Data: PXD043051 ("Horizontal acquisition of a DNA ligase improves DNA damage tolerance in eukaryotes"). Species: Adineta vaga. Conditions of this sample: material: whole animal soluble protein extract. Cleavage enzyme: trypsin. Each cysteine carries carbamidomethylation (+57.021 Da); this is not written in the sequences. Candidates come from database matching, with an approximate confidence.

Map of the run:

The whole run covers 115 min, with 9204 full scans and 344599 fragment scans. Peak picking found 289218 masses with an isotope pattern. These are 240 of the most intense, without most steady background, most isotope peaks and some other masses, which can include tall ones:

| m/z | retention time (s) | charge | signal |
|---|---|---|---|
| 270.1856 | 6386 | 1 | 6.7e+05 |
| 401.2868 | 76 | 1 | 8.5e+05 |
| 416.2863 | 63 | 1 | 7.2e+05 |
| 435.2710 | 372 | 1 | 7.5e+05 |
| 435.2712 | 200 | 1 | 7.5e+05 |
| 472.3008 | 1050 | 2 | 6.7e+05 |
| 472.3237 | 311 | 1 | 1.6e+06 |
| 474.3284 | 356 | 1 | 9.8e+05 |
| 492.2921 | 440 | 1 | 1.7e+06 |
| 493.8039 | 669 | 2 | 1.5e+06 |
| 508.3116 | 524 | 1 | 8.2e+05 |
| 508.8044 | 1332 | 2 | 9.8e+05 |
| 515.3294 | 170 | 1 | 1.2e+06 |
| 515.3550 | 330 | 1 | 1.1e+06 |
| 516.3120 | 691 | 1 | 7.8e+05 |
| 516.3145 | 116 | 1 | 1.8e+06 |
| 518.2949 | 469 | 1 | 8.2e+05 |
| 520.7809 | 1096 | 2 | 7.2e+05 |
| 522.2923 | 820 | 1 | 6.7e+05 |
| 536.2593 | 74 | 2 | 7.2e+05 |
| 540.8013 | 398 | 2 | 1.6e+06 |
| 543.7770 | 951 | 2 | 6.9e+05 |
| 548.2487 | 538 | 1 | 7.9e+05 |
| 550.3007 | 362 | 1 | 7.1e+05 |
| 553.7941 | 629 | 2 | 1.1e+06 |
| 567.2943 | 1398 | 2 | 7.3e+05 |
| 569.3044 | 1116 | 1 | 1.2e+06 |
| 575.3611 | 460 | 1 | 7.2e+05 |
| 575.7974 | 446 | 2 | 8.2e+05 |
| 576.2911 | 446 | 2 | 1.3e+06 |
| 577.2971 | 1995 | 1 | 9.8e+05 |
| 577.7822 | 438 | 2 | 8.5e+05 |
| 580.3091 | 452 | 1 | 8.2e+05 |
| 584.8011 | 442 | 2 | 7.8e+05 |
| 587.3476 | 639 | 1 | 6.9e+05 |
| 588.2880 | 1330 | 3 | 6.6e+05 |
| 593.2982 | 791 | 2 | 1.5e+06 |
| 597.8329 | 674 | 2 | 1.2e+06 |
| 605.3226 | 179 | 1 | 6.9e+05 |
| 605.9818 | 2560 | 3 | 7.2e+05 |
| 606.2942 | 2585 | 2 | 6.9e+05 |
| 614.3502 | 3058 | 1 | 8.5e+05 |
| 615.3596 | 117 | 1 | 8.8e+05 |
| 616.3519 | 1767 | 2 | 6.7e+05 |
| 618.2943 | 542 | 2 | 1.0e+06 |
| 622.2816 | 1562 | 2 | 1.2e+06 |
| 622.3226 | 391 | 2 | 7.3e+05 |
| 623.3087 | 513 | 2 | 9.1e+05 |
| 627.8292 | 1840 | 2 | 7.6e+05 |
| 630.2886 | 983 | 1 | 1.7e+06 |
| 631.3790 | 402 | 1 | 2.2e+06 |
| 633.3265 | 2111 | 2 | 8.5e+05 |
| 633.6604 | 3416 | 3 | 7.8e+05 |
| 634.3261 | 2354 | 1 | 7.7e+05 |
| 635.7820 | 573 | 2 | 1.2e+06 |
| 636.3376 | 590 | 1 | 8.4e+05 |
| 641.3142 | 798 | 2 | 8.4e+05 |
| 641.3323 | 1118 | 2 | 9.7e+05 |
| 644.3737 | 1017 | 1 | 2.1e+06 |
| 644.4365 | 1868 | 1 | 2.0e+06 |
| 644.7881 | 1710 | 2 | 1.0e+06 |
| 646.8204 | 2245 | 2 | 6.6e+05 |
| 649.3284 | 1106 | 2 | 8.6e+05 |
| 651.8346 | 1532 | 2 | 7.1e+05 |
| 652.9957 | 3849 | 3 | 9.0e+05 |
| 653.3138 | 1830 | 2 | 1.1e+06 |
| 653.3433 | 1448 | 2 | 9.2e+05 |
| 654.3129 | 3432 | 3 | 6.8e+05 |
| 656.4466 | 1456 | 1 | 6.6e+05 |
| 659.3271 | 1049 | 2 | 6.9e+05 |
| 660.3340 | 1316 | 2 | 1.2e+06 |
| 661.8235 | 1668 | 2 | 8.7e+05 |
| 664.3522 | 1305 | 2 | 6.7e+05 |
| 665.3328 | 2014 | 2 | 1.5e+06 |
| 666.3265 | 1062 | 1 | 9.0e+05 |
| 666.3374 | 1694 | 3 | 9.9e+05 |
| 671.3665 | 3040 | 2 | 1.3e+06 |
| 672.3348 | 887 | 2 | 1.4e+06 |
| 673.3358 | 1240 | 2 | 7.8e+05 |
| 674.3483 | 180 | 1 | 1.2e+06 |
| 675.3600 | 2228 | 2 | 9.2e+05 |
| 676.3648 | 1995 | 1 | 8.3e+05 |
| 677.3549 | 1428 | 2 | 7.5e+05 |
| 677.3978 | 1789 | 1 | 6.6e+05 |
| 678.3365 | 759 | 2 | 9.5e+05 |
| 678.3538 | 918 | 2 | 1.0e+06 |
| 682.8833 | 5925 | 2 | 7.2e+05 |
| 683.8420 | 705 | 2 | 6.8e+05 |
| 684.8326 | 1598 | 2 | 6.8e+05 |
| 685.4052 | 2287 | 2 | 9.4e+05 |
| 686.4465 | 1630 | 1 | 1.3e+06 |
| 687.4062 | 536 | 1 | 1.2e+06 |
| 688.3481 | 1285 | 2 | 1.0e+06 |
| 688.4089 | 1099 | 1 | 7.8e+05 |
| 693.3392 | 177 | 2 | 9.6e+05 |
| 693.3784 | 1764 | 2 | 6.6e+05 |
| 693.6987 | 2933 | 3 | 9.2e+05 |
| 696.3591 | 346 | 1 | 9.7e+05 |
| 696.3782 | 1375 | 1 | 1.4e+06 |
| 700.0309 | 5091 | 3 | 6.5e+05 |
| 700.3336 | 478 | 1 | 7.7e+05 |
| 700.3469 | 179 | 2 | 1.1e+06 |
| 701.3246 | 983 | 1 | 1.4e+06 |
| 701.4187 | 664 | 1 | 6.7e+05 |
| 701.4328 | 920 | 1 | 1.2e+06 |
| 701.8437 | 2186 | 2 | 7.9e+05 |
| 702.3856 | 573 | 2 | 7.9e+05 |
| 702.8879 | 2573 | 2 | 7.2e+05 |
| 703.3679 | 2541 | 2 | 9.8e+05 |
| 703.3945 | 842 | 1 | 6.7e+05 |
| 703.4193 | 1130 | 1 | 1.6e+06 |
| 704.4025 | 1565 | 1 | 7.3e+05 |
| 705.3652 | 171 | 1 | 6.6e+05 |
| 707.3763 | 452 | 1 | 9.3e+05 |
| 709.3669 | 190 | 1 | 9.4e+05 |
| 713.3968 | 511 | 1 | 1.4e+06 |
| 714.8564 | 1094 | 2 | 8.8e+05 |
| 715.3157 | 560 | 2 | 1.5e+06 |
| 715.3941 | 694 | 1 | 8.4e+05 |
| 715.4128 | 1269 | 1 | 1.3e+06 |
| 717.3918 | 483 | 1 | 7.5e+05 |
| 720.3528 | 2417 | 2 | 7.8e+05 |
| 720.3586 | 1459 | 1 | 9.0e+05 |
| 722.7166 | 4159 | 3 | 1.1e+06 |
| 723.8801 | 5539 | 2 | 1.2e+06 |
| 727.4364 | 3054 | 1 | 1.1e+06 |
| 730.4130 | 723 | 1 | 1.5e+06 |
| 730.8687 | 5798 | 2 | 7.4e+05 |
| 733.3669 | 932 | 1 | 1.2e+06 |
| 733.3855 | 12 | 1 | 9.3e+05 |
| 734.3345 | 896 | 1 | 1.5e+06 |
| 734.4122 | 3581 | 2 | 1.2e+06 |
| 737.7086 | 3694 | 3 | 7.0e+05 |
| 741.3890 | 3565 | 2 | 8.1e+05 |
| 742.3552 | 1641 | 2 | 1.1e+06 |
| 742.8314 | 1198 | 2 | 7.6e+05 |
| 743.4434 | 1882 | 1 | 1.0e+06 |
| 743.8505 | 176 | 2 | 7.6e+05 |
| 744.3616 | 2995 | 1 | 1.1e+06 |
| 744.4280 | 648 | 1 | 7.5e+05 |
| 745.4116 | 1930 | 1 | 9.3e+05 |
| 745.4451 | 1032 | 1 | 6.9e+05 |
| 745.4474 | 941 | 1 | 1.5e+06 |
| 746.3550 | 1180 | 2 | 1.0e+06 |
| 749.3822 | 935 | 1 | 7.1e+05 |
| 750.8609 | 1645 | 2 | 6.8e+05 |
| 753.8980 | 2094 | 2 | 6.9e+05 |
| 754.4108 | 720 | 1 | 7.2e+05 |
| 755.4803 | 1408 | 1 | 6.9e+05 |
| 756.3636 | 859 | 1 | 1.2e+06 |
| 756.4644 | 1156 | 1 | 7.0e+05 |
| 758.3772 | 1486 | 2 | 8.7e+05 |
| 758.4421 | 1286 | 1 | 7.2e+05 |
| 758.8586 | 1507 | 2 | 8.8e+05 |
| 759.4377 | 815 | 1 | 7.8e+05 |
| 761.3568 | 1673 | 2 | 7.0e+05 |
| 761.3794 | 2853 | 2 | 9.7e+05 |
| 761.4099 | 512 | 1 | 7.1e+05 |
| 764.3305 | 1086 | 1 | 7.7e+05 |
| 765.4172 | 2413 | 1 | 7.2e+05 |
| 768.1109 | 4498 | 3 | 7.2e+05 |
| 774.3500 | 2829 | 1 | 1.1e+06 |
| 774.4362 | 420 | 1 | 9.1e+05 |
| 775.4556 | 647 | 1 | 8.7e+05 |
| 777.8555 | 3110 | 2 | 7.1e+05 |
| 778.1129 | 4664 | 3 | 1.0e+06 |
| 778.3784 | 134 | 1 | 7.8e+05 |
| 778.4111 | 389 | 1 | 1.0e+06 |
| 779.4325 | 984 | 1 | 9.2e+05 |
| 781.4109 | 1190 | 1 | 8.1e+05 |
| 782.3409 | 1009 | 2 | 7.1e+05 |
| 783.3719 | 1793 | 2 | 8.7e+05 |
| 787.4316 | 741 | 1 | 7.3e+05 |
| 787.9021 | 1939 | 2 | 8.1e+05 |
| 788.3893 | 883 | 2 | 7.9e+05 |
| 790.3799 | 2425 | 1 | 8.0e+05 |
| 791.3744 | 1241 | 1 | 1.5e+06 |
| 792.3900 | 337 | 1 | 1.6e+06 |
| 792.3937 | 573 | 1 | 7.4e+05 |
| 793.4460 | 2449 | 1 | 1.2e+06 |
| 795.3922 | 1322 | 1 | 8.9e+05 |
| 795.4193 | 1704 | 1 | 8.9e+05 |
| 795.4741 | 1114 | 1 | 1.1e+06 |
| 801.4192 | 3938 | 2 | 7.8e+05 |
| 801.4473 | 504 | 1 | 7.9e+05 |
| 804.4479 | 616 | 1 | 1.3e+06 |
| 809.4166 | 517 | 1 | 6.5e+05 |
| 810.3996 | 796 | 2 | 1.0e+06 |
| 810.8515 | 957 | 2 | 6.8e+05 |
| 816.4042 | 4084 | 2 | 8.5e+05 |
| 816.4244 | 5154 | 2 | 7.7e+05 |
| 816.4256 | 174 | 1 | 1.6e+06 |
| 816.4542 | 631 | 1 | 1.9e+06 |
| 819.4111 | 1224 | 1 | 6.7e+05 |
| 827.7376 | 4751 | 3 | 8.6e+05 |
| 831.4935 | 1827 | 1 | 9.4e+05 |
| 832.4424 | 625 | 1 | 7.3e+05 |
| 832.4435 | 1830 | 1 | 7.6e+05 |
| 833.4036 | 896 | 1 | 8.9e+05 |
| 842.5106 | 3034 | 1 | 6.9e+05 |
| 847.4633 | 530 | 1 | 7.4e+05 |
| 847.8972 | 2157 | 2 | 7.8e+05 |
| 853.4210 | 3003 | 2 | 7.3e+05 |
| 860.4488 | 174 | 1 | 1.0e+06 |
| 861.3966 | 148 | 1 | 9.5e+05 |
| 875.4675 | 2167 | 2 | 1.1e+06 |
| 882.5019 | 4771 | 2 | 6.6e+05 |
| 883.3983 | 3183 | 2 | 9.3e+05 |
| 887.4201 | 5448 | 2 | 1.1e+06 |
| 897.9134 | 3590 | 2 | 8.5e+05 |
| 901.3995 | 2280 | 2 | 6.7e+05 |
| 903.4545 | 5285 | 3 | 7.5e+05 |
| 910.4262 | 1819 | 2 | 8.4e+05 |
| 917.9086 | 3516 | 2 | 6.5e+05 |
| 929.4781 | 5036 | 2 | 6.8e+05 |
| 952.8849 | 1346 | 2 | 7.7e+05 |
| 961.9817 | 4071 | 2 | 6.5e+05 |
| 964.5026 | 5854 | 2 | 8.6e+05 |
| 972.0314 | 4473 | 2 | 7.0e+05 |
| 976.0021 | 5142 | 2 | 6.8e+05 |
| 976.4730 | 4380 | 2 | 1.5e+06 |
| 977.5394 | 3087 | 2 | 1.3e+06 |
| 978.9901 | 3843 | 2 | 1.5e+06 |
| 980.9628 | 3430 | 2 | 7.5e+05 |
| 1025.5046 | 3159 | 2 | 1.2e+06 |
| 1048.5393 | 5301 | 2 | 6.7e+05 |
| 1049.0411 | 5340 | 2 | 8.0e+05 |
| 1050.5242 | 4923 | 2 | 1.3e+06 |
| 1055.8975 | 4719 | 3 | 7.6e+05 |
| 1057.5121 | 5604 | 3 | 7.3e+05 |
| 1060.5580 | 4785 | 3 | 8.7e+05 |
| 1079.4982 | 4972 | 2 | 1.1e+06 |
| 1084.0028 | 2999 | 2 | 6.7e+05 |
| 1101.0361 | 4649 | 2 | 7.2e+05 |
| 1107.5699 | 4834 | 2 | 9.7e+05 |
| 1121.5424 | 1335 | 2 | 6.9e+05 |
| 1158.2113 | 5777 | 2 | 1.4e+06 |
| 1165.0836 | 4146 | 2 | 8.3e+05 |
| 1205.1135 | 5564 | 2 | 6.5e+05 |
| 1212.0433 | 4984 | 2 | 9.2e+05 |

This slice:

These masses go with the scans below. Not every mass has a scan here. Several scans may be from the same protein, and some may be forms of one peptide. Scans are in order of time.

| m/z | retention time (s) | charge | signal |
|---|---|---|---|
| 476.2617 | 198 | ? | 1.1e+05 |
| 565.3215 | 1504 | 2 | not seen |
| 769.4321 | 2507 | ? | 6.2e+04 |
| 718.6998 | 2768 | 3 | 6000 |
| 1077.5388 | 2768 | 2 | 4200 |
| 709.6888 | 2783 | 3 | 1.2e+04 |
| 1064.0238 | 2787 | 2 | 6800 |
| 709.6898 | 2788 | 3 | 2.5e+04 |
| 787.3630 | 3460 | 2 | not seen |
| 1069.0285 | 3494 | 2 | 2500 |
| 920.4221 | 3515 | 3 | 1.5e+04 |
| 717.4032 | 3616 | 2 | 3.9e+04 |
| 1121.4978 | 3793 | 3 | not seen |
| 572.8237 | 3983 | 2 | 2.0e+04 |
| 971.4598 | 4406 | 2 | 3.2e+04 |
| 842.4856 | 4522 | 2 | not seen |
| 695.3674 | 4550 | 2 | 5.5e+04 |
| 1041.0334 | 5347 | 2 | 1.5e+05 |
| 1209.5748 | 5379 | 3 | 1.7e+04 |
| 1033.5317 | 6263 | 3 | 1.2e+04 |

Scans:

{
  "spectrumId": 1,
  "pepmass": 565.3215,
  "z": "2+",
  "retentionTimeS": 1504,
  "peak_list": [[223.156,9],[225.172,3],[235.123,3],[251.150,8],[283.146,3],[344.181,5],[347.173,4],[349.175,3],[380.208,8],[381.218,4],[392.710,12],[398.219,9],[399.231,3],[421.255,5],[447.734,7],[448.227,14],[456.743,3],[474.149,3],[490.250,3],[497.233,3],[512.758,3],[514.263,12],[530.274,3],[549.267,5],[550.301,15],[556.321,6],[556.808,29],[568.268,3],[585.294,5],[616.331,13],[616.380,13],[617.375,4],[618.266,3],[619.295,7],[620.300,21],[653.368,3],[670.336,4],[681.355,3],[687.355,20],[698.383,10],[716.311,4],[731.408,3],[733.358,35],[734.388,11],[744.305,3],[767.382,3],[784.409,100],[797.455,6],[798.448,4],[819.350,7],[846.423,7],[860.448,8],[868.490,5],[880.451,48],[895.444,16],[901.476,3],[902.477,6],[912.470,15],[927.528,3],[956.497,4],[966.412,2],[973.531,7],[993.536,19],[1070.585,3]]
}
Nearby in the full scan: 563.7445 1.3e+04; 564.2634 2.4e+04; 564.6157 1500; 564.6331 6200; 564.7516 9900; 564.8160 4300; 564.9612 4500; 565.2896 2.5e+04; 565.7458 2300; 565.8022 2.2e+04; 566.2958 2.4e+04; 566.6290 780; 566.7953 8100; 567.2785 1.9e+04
Marked peaks:
616.380	y6
731.408	y7 +D
860.448	y8 +E
973.531	y9 +L
399.231	b3 +RLE
514.263	b4 +D
585.294	b5 +A
698.383	b6 +I
797.455	b7 +V
868.490	b8 +A
956.497	y9-17
497.233	b4-17
568.268	b5-17
681.355	b6-17
556.321	precursor-18^2
556.808	precursor-17^2
Candidate peptides:
1) RLEDAIVASR, probability 99%
Another precursor seems to contribute: HLFIAATSDR, charge 2, m/z 565.80; its peaks: b2 251.150, b3 398.219, y5 549.267, y6 620.300, y8 880.451, y9 993.536

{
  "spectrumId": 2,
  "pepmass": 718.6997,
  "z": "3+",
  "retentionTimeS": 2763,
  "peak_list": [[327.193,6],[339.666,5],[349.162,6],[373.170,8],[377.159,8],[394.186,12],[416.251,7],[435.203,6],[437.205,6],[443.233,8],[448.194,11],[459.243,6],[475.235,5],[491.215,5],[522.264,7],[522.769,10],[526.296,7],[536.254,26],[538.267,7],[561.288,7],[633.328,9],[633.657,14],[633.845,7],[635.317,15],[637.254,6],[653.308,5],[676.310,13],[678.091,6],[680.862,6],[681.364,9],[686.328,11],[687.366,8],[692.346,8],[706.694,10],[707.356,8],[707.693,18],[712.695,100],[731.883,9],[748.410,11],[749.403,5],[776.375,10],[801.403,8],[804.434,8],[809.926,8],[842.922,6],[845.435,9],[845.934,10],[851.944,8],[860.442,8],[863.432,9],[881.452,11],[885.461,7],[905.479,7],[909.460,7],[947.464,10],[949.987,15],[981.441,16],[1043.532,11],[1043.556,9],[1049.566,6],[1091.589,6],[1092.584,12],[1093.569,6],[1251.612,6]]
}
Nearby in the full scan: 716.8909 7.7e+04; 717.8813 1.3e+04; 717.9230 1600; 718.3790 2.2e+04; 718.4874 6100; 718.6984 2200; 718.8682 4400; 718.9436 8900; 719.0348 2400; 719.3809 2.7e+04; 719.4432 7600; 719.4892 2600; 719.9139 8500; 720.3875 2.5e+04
Marked peaks:
435.203	y3 +CQK
536.254	y4 +T
635.317	y5 +V
748.410	y6 +L
885.461	y7 +H
443.233	y7^2
1043.532	y9 +GT
522.264	y9^2
680.862	y12^2 +FGI
845.435	y15^2 +IDT
633.328	y17^3 +HA
394.186	b3 +QQH
809.926	b15^2
860.442	b16^2 +T
377.159	b3-17
448.194	b4-17
561.288	b5-17
676.310	b6-17
776.375	b7-18
981.441	b9-17
1251.612	b12-18
801.403	b15-17^2
851.944	b16-17^2
712.695	precursor-18^3
633.657	y17^3+i
681.364	y12^2+i
845.934	y15^2+i
Candidate peptides:
1) QQHAIDTFGIGTHLVTCQK, probability 99%

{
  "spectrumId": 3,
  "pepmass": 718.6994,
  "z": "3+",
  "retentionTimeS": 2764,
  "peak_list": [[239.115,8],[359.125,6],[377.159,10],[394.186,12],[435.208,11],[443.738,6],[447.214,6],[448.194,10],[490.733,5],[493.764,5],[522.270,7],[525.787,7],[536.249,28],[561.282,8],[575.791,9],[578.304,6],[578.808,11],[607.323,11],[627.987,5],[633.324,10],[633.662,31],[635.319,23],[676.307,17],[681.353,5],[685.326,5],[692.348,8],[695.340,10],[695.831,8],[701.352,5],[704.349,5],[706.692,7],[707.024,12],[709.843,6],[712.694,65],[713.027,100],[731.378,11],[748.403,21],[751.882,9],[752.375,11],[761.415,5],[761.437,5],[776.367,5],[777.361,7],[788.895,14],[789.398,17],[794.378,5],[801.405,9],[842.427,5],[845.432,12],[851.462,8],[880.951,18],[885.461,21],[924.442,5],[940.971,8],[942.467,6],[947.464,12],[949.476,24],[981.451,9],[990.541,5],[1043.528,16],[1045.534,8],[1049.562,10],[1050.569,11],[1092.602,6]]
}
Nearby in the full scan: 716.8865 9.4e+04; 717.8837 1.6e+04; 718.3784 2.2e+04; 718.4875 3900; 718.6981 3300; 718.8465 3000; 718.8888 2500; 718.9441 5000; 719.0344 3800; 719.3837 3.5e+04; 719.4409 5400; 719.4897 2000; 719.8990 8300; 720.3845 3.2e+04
The same precursor as scan 2 and at about the same time. The peaks in common include that scan's y4, y5, y6, y7, y9, y9^2, y15^2 and y17^3.
Marked peaks:
435.208	y3 +CQK
536.249	y4 +T
635.319	y5 +V
748.403	y6 +L
885.461	y7 +H
493.764	y8^2 +T
1043.528	y9 +G
522.270	y9^2
578.808	y10^2 +I
607.323	y11^2 +G
731.378	y13^2 +TF
788.895	y14^2 +D
845.432	y15^2 +I
880.951	y16^2 +A
949.476	y17^2 +H
633.324	y17^3
394.186	b3 +QQH
578.304	b5 +AI
794.378	b7 +DT
940.971	y17-17^2
239.115	b2-18
377.159	b3-17
447.214	b4-18
448.194	b4-17
561.282	b5-17
676.307	b6-17
776.367	b7-18
777.361	b7-17
981.451	b9-17
490.733	b9-18^2
575.791	b11-18^2
695.340	b13-17^2
751.882	b14-17^2
801.405	b15-17^2
712.694	precursor-18^3
713.027	precursor-17^3
789.398	y14^2+i
Candidate peptides:
1) QQHAIDTFGIGTHLVTCQK, probability 99%

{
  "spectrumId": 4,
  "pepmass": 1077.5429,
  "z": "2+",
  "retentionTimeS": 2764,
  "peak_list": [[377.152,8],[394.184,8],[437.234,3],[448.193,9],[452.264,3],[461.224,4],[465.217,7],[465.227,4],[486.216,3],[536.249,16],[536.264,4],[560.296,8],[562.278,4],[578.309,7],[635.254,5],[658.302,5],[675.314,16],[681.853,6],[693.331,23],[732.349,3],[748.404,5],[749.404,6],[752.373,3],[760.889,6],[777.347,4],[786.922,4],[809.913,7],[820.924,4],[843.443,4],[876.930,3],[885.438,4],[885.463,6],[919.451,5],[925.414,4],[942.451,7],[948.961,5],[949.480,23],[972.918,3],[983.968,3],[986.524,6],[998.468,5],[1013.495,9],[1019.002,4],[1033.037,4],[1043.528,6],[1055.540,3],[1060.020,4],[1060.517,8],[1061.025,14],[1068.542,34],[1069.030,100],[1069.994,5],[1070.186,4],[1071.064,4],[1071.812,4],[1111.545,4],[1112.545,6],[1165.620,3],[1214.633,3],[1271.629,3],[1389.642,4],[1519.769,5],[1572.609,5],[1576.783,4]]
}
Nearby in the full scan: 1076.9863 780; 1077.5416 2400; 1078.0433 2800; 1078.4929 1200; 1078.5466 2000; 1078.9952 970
The same neutral mass as scan 3, at another charge and at about the same time. Shared peaks include that scan's b3, b5, y4, y6, y7, y9 and y17^2.
Marked peaks:
536.249	y4
748.404	y6 +LV
885.463	y7 +H
986.524	y8 +T
1043.528	y9 +G
1576.783	y14
949.480	y17^2 +HAI
1013.495	y18^2 +Q
394.184	b3 +QQH
465.217	b4 +A
578.309	b5 +I
693.331	b6 +D
998.468	b9 +TFG
1111.545	b10 +I
1519.769	b14
809.913	b15^2 +V
377.152	b3-17
448.193	b4-17
560.296	b5-18
675.314	b6-18
777.347	b7-17
1389.642	b13-17
1068.542	precursor-18^2
1069.030	precursor-17^2
Candidate peptides:
1) QQHAIDTFGIGTHLVTCQK, probability 99%

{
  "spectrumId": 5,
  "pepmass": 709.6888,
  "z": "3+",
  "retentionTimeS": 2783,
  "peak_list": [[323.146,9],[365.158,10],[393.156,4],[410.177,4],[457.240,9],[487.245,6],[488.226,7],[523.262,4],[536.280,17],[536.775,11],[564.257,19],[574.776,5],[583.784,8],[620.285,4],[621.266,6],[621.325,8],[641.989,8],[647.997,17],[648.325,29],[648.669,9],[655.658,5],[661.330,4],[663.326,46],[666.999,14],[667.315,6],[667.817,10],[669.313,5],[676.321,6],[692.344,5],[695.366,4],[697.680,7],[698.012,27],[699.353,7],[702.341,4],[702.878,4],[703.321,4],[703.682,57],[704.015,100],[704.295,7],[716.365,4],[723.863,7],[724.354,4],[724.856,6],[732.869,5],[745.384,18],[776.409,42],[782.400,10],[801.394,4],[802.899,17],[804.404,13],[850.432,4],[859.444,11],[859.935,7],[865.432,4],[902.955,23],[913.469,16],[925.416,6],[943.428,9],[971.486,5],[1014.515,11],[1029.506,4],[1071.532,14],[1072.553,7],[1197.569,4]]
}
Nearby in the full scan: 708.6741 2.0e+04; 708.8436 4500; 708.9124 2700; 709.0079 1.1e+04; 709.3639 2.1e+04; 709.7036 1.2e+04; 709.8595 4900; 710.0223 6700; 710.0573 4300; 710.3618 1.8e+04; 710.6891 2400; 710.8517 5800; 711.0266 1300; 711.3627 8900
Marked peaks: -
Candidate peptides: unidentified

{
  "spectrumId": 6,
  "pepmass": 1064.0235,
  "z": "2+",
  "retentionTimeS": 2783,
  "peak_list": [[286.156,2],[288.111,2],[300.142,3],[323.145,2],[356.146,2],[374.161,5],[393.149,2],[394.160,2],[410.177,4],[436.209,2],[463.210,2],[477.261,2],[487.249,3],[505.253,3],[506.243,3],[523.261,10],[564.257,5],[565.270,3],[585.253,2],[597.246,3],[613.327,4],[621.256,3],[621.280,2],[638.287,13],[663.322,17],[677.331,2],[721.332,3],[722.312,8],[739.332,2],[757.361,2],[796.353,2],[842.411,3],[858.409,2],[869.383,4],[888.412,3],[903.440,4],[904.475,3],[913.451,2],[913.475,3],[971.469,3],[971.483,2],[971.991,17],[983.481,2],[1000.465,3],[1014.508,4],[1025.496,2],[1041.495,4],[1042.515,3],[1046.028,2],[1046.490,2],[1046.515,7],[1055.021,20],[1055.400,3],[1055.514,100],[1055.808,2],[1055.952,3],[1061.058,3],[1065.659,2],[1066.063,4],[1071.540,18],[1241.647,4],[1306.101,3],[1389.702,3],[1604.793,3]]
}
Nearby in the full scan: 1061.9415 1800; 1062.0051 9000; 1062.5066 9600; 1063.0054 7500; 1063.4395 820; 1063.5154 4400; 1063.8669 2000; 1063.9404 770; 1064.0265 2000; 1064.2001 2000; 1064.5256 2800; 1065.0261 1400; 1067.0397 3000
Marked peaks: -
Candidate peptides: unknown

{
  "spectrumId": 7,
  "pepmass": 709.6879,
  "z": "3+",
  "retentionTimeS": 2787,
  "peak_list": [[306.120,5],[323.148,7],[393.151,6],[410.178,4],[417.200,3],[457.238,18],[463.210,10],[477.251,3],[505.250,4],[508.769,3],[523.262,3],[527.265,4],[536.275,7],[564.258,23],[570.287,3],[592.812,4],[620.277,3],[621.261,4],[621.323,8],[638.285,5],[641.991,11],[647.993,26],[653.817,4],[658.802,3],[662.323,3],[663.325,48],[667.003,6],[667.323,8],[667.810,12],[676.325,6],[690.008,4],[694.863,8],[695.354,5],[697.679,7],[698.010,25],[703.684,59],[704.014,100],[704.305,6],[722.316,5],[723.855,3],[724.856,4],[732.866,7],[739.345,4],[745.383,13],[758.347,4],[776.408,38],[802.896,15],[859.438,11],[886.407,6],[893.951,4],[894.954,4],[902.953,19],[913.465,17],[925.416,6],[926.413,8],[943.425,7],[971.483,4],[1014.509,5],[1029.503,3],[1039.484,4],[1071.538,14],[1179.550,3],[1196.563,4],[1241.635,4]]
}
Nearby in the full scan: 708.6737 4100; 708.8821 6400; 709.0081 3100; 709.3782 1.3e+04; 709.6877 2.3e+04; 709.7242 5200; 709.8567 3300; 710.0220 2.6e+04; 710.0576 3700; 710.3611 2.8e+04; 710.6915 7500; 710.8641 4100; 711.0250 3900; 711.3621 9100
Marked peaks: -
Candidate peptides: none found

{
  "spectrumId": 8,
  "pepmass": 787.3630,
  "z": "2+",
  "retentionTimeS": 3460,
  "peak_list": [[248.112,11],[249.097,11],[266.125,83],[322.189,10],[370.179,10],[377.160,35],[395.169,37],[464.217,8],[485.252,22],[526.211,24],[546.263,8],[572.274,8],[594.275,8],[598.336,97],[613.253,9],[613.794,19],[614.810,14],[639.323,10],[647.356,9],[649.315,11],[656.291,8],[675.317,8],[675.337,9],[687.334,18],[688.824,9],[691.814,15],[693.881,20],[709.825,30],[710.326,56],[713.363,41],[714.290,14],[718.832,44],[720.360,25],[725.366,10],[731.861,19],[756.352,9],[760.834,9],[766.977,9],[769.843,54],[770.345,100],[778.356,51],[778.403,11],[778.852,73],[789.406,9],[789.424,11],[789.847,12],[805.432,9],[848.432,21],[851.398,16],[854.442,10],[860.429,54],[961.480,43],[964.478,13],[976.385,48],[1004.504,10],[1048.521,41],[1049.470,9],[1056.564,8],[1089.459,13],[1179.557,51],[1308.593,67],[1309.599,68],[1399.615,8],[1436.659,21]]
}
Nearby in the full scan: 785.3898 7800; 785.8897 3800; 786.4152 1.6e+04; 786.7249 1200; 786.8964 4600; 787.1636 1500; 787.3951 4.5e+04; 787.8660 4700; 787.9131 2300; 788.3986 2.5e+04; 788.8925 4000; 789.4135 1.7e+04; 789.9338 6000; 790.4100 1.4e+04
Marked peaks:
322.189	y2 +FR
485.252	y3 +Y
598.336	y4 +L
713.363	y5 +D
860.429	y6 +F
961.480	y7 +T
1179.557	y9 +M(+15.99)A
1308.593	y10 +E
1436.659	y11 +Q
718.832	y11^2
266.125	b2 +HQ
395.169	b3 +E
714.290	b6 +M(+15.99)AT
976.385	b8 +FD
1089.459	b9 +L
1399.615	b11 +YF
709.825	y11-18^2
710.326	y11-17^2
248.112	b2-18
249.097	b2-17
377.160	b3-18
778.356	precursor-18^2
778.852	precursor-17^2
1309.599	y10+i
Candidate peptides:
1) HQEM(+15.99)ATFDLYFR, probability 99%

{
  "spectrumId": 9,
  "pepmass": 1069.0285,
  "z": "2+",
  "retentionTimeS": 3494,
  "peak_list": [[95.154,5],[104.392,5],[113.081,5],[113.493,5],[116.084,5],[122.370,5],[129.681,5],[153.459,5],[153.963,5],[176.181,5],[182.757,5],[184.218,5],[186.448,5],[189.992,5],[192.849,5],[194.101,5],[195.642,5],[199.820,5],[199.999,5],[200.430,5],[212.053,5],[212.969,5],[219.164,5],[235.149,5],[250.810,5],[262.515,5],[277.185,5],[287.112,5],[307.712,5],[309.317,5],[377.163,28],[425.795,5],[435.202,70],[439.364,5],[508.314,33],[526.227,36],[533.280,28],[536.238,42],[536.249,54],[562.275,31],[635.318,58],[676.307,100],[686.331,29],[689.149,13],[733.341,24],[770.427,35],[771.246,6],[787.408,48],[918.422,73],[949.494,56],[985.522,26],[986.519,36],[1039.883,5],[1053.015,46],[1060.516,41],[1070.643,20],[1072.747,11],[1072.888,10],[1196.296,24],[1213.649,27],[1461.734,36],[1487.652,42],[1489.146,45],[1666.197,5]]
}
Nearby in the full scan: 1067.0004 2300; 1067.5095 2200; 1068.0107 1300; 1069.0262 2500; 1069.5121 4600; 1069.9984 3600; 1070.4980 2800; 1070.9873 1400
Relative to scan 4, this peptide measures about 17.03 Da lighter. Shared peaks include scan 4's y4, y8 and y17^2. Shifted by that mass: scan 4's b3 to 377.163, b6 to 676.307.
Marked peaks:
435.202	y3 +CQK
536.249	y4 +T
635.318	y5 +V
986.519	y8 +THL
1213.649	y11 +GIG
1461.734	y13 +TF
949.494	y17^2
377.163	b3 +(-17.03)-QQH
676.307	b6 +AID
686.331	b13-18^2
1060.516	precursor-17^2
Candidate peptides:
1) (-17.03)-QQHAIDTFGIGTHLVTCQK, probability 90%

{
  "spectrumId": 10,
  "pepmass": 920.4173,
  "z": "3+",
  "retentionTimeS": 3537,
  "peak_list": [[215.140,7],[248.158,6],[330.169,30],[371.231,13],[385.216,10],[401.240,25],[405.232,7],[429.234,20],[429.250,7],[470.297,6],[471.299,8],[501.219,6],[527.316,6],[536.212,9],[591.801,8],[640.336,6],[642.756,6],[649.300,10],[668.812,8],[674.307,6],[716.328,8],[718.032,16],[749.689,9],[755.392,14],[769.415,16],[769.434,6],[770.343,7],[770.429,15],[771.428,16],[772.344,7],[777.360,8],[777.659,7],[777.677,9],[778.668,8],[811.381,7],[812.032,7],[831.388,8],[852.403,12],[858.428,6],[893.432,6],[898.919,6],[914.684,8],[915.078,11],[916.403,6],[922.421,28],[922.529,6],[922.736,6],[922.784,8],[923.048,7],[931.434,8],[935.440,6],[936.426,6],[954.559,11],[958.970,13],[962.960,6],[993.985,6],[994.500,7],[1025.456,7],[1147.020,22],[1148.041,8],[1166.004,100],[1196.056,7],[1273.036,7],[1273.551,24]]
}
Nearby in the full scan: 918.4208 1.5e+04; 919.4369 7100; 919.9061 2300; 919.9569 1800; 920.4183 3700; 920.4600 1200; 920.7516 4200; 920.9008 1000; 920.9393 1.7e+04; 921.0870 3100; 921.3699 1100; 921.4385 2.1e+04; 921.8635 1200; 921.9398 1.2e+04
Marked peaks: -
Candidate peptides: no confident match

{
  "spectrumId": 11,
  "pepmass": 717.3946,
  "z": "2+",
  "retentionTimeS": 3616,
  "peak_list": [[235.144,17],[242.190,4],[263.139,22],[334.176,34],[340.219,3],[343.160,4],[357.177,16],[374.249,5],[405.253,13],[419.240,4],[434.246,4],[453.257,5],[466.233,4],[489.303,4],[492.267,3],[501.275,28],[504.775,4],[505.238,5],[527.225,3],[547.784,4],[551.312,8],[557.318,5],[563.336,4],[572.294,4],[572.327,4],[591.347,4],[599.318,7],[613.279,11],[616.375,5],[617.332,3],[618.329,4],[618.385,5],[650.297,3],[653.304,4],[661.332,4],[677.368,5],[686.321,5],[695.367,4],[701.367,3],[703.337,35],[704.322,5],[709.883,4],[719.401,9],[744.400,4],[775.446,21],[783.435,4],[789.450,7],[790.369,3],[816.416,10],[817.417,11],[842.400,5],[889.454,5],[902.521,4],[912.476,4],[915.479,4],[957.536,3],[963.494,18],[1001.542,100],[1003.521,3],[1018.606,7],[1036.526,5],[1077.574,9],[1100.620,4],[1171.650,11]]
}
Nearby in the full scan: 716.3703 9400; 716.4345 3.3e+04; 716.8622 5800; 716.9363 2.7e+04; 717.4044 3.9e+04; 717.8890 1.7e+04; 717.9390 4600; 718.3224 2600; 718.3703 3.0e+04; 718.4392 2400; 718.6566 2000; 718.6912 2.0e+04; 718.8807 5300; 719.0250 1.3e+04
Marked peaks:
419.240	y3 +FPR
775.446	y7
1001.542	y9 +PE
501.275	y9^2
1100.620	y10 +V
1171.650	y11 +A
263.139	b2 +VY
334.176	b3 +A
817.417	b8
492.267	y9-18^2
235.144	a2
Candidate peptides:
1) VYAVPEGTVVFPR, probability 99%

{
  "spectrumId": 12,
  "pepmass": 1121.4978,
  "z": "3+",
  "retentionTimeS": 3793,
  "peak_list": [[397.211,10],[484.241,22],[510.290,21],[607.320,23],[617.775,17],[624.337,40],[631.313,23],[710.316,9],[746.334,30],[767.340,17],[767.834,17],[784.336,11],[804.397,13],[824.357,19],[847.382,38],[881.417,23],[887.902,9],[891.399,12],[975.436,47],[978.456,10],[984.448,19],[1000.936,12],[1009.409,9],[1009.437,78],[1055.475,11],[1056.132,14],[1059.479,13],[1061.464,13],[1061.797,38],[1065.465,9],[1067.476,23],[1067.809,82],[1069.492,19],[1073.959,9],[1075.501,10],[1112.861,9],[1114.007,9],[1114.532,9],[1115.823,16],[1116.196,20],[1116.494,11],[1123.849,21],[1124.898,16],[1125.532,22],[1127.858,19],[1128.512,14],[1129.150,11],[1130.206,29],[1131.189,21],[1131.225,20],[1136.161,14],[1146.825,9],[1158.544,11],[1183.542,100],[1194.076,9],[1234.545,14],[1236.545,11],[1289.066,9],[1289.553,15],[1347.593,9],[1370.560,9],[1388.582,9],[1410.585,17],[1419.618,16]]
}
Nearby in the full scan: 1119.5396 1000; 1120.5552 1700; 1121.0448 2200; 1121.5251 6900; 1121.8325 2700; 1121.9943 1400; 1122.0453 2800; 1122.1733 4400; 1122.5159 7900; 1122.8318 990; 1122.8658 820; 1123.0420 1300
Marked peaks: -
Candidate peptides: no reliable match

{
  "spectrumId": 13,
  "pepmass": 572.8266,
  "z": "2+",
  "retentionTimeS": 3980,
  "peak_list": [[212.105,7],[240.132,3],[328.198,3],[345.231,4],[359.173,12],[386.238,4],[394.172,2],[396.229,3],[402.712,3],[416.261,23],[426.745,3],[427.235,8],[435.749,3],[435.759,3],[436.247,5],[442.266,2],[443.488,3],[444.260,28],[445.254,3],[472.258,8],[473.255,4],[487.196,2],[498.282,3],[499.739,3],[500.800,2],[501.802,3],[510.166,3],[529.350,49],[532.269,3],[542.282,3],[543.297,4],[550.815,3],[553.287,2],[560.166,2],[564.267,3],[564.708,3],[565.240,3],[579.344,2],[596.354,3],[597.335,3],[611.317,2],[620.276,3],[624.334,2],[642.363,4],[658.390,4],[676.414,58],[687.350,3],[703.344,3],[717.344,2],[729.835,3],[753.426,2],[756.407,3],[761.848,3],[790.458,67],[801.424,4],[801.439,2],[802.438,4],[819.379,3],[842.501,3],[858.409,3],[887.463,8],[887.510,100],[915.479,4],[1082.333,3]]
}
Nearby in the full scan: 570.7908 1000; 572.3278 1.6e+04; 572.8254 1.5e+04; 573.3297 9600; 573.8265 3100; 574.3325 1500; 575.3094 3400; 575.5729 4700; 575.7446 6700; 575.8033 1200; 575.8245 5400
Marked peaks:
416.261	y4
529.350	y5 +L
676.414	y6 +F
790.458	y7 +N
887.510	y8 +P
444.260	y8^2
500.800	y9^2 +L
328.198	y3-17
435.749	y8-17^2
240.132	b3-18
212.105	int PN
359.173	int PNF
472.258	int LPNF
543.297	int PNFLA
642.363	int PNFLAV
Candidate peptides:
1) SGLPNFLAVAR, probability 99%

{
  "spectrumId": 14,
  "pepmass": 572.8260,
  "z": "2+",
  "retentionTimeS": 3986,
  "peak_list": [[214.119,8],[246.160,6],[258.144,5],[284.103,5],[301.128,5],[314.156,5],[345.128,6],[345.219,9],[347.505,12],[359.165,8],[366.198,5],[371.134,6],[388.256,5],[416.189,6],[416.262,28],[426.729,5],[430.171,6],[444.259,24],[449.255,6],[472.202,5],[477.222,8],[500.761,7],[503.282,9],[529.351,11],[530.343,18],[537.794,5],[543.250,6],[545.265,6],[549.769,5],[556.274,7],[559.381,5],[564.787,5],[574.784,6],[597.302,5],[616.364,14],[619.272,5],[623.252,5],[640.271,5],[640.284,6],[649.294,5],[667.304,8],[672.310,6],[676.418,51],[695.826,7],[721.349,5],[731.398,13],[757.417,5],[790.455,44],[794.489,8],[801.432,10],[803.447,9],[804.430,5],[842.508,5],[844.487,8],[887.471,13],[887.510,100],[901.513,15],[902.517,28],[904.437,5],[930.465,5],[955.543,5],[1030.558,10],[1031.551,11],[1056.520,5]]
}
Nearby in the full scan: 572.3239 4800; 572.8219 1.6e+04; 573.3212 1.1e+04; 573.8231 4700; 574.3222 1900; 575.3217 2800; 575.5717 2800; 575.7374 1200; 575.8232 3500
Same precursor as scan 13 and at about the same time. Shared peaks include scan 13's y4, y5, y6, y7, y8 and y8^2.
Marked peaks:
246.160	y2 +AR
345.219	y3 +V
416.262	y4 +A
529.351	y5 +L
676.418	y6 +F
790.455	y7 +N
887.510	y8 +P
444.259	y8^2
258.144	b3 +SGL
Candidate peptides:
1) SGLPNFLAVAR, probability 99%

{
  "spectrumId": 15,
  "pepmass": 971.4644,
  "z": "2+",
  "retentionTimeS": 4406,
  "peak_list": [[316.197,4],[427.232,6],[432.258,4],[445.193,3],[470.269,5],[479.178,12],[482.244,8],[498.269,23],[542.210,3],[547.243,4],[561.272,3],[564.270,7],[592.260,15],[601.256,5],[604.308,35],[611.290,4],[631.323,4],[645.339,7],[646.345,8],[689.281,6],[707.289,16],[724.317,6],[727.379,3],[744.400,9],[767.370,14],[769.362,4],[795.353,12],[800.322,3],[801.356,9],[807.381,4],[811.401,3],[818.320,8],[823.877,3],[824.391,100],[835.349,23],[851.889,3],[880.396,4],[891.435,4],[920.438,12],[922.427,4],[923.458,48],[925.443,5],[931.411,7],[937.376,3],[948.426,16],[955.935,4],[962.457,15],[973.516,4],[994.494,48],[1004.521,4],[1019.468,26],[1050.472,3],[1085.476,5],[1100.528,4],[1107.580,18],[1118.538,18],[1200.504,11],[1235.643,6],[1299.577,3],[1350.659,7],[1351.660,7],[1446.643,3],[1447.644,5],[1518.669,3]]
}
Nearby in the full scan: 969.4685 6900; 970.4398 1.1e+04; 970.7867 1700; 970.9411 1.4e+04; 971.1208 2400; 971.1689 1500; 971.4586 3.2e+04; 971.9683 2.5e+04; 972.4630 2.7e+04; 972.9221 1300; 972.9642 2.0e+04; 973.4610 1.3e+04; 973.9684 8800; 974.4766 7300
Marked peaks:
432.258	y4
604.308	y6 +GD
767.370	y7 +Y
824.391	y8 +G
923.458	y9 +V
994.494	y10 +A
1107.580	y11 +L
1235.643	y12 +Q
1350.659	y13 +D
479.178	b4
592.260	b5 +L
707.289	b6 +D
835.349	b7 +Q
948.426	b8 +L
1019.468	b9 +A
1118.538	b10 +V
689.281	b6-18
818.320	b7-17
931.411	b8-17
1100.528	b10-18
564.270	a5
920.438	a8
962.457	precursor-18^2
445.193	int SDEL
1351.660	y13+i
Candidate peptides:
1) FSDELDQLAVGYGDGSIR, probability 99%

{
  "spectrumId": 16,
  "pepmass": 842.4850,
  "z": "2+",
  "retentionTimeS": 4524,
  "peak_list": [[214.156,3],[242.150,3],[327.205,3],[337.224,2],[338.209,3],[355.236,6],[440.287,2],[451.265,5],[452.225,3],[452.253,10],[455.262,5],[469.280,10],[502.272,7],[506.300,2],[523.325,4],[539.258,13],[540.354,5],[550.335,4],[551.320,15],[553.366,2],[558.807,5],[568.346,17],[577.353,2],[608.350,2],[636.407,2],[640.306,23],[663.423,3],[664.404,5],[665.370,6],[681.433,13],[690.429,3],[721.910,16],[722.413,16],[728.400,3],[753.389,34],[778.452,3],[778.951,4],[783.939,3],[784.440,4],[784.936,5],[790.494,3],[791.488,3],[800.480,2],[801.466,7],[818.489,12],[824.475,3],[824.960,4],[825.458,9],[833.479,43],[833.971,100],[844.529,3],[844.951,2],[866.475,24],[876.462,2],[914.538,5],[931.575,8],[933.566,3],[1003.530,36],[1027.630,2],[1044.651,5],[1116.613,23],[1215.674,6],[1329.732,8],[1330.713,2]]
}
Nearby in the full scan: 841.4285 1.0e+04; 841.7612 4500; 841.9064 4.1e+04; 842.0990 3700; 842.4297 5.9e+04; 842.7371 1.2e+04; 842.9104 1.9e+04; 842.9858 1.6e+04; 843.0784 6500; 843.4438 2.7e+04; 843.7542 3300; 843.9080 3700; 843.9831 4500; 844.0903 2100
Marked peaks:
452.225	y3 +YNR
539.258	y4 +S
640.306	y5 +T
753.389	y6 +I
866.475	y7 +I
1003.530	y8 +H
502.272	y8^2
1116.613	y9 +L
558.807	y9^2
1215.674	y10 +V
608.350	y10^2
1329.732	y11 +N
665.370	y11^2
721.910	y12^2 +L
778.452	y13^2 +L
242.150	b2 +QL
355.236	b3 +L
469.280	b4 +N
568.346	b5 +V
681.433	b6 +L
818.489	b7 +H
931.575	b8 +I
1044.651	b9 +I
337.224	b3-18
338.209	b3-17
451.265	b4-18
452.253	b4-17
550.335	b5-18
551.320	b5-17
663.423	b6-18
664.404	b6-17
800.480	b7-18
801.466	b7-17
914.538	b8-17
1027.630	b9-17
214.156	a2
540.354	a5
790.494	a7
833.479	precursor-18^2
833.971	precursor-17^2
327.205	int LNV
440.287	int LLNV
722.413	y12^2+i
778.951	y13^2+i
Candidate peptides:
1) QLLNVLHIITSYNR, probability 75%

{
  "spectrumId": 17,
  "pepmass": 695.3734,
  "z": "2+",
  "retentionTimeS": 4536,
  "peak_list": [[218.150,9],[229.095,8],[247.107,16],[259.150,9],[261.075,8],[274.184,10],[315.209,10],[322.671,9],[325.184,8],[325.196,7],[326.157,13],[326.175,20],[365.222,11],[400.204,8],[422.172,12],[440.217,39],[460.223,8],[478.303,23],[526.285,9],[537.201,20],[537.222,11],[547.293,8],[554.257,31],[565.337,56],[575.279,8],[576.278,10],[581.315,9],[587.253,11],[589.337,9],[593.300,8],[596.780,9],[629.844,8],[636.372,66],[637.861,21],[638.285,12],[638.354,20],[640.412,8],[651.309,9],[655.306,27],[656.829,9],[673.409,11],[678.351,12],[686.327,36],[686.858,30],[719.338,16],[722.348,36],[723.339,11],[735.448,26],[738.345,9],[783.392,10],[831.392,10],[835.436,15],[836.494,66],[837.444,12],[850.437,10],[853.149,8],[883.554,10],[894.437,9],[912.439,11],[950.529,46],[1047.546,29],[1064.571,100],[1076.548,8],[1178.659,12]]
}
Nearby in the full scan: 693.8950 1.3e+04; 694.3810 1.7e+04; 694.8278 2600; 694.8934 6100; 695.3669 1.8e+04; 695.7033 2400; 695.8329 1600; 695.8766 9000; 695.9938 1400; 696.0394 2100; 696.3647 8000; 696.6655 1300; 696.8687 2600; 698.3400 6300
Marked peaks:
218.150	y2 +AK
365.222	y3 +F
478.303	y4 +L
565.337	y5 +S
636.372	y6 +A
735.448	y7 +V
836.494	y8 +T
950.529	y9 +N
1064.571	y10 +N
589.337	y11^2 +I
637.861	y12^2 +P
326.175	b3 +DPI
440.217	b4 +N
554.257	b5 +N
655.306	b6 +T
912.439	b9 +VAS
1047.546	y10-17
537.222	b5-17
638.285	b6-17
894.437	b9-18
686.858	precursor-17^2
229.095	int NN
Candidate peptides:
1) DPINNTVASLFAK, probability 75%

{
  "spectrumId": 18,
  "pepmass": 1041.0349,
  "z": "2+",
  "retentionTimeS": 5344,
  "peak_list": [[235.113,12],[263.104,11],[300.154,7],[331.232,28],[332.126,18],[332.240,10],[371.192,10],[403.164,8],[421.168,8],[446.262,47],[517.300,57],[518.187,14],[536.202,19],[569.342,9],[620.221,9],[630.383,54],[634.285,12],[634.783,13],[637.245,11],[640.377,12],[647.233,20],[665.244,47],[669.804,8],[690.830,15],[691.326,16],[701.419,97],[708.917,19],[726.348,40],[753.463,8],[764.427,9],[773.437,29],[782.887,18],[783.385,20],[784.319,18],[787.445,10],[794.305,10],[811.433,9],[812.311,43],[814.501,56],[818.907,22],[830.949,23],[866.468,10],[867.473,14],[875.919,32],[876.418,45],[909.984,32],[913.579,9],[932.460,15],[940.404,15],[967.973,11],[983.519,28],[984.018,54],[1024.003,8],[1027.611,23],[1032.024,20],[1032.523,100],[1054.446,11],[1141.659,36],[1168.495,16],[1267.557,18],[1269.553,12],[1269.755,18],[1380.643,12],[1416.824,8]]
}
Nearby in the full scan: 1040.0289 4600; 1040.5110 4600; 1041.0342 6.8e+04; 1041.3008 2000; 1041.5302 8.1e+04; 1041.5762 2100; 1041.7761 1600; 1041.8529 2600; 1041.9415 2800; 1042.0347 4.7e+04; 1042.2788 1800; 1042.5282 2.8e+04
Marked peaks:
517.300	y4
630.383	y5 +I
701.419	y6 +A
814.501	y7 +I
1267.557	b11
634.285	b11^2
1380.643	b12 +I
690.830	b12^2
726.348	b13^2 +A
782.887	b14^2 +I
967.973	b17^2 +LEQ
665.244	b6-18
1032.024	precursor-18^2
1032.523	precursor-17^2
371.192	int LEQ
634.783	b11^2+i
691.326	b12^2+i
783.385	b14^2+i
Candidate peptides:
1) YSTEDSNSRNLIAILEQK, probability 35%

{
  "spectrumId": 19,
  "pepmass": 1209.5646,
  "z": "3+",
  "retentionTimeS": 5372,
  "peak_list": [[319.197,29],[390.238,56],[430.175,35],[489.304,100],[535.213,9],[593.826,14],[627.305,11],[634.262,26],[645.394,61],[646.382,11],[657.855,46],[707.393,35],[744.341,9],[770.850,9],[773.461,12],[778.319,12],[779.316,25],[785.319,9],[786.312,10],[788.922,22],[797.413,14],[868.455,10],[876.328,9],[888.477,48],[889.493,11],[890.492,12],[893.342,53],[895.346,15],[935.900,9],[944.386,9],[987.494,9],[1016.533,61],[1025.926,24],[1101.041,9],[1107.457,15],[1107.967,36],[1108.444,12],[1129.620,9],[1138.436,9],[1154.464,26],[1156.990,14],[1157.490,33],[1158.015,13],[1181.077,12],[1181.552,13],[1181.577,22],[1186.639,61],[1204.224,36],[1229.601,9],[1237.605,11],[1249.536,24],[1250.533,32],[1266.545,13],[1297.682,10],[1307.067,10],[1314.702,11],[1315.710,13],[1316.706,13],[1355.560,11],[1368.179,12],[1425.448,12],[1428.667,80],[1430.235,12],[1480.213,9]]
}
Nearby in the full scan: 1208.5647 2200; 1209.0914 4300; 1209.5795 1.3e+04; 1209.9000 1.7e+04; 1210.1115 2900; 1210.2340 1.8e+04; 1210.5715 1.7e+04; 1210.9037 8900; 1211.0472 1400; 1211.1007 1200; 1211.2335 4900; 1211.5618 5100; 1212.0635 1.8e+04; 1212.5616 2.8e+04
Marked peaks:
319.197	y3 +TAK
390.238	y4 +A
987.494	y18^2
1181.077	y22^2
1237.605	y23^2 +L
430.175	b3 +NWE
634.262	b5 +GF
778.319	b7 +GS
893.342	b8 +D
1266.545	b11 +PYL
876.328	b8-17
1249.536	b11-17
1181.577	y22^2+i
1250.533	b11-17+i
Candidate peptides:
1) NWEGFGSDPYLSGENAYFYTQGIQDQGVIATAK, probability 85%

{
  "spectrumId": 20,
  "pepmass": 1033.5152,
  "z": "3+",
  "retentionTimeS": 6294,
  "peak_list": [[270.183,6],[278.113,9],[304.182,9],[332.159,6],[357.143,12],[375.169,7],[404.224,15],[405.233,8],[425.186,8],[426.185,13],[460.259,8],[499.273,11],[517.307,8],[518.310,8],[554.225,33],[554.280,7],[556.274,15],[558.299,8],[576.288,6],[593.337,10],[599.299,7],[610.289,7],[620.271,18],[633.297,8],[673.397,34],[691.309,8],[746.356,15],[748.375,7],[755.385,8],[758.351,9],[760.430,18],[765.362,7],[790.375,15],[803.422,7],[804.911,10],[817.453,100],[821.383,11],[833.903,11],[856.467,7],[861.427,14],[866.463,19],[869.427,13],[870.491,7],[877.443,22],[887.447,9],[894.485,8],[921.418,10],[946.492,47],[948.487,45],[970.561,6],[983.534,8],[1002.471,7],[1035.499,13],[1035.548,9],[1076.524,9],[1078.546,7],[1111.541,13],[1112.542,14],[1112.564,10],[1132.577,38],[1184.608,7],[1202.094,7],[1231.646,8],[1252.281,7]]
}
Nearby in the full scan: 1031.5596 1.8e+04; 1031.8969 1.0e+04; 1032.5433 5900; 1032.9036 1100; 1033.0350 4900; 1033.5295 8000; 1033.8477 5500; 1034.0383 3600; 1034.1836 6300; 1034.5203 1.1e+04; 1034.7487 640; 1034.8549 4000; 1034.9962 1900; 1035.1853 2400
Marked peaks: -
Candidate peptides: no peptide assigned

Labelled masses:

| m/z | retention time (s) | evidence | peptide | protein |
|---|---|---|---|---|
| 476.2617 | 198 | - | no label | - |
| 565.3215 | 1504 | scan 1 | RLEDAIVASR | Anaphase-promoting complex subunit 4-like WD40 domain-containing protein (A0A814RLM0) |
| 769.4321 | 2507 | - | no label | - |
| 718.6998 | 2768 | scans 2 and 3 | QQHAIDTFGIGTHLVTCQK | a variant or close relative of Nicotinate phosphoribosyltransferase (A0A814JH32) |
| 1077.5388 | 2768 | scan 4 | QQHAIDTFGIGTHLVTCQK | a variant or close relative of Nicotinate phosphoribosyltransferase (A0A814JH32) |
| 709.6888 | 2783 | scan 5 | no label | - |
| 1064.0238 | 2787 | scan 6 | no label | - |
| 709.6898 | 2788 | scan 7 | no label | - |
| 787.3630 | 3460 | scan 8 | HQEM(+15.99)ATFDLYFR | Nicotinate phosphoribosyltransferase (A0A814JH32) |
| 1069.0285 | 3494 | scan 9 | (-17.03)-QQHAIDTFGIGTHLVTCQK | a variant or close relative of Nicotinate phosphoribosyltransferase (A0A814JH32) |
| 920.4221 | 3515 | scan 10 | no label | - |
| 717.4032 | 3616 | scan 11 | VYAVPEGTVVFPR | Nicotinate phosphoribosyltransferase (A0A814JH32) |
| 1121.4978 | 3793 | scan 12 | no label | - |
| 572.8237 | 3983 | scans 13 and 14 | SGLPNFLAVAR | Nicotinate phosphoribosyltransferase (A0A814JH32) |
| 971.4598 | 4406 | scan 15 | FSDELDQLAVGYGDGSIR | Anaphase-promoting complex subunit 4-like WD40 domain-containing protein (A0A814RLM0) |
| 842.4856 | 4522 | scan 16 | QLLNVLHIITSYNR (uncertain) | - |
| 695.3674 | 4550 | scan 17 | DPINNTVASLFAK (uncertain) | - |
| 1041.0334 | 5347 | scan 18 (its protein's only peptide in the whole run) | YSTEDSNSRNLIAILEQK (only a guess) | C2H2-type domain-containing protein (A0A813UIP4), if the peptide is right (rests on one peptide) |
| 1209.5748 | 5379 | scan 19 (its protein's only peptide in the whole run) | NWEGFGSDPYLSGENAYFYTQGIQDQGVIATAK | Probable beta-glucosidase G (A0A816FCK7) (rests on one peptide) |
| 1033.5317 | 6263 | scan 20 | no label | - |

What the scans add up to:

- Scans 1 and 15: 2 peptides of Anaphase-promoting complex subunit 4-like WD40 domain-containing protein (EDS130_LOCUS21733, A0A814RLM0, Adineta ricciae). These scans cover residues 5-14 and 48-65 of its 370 residues.
- Scans 2, 3, 4, 8, 9, 11, 13 and 14: 4 peptides of Nicotinate phosphoribosyltransferase (EDS130_LOCUS16578, A0A814JH32, Adineta ricciae) or of its close relatives.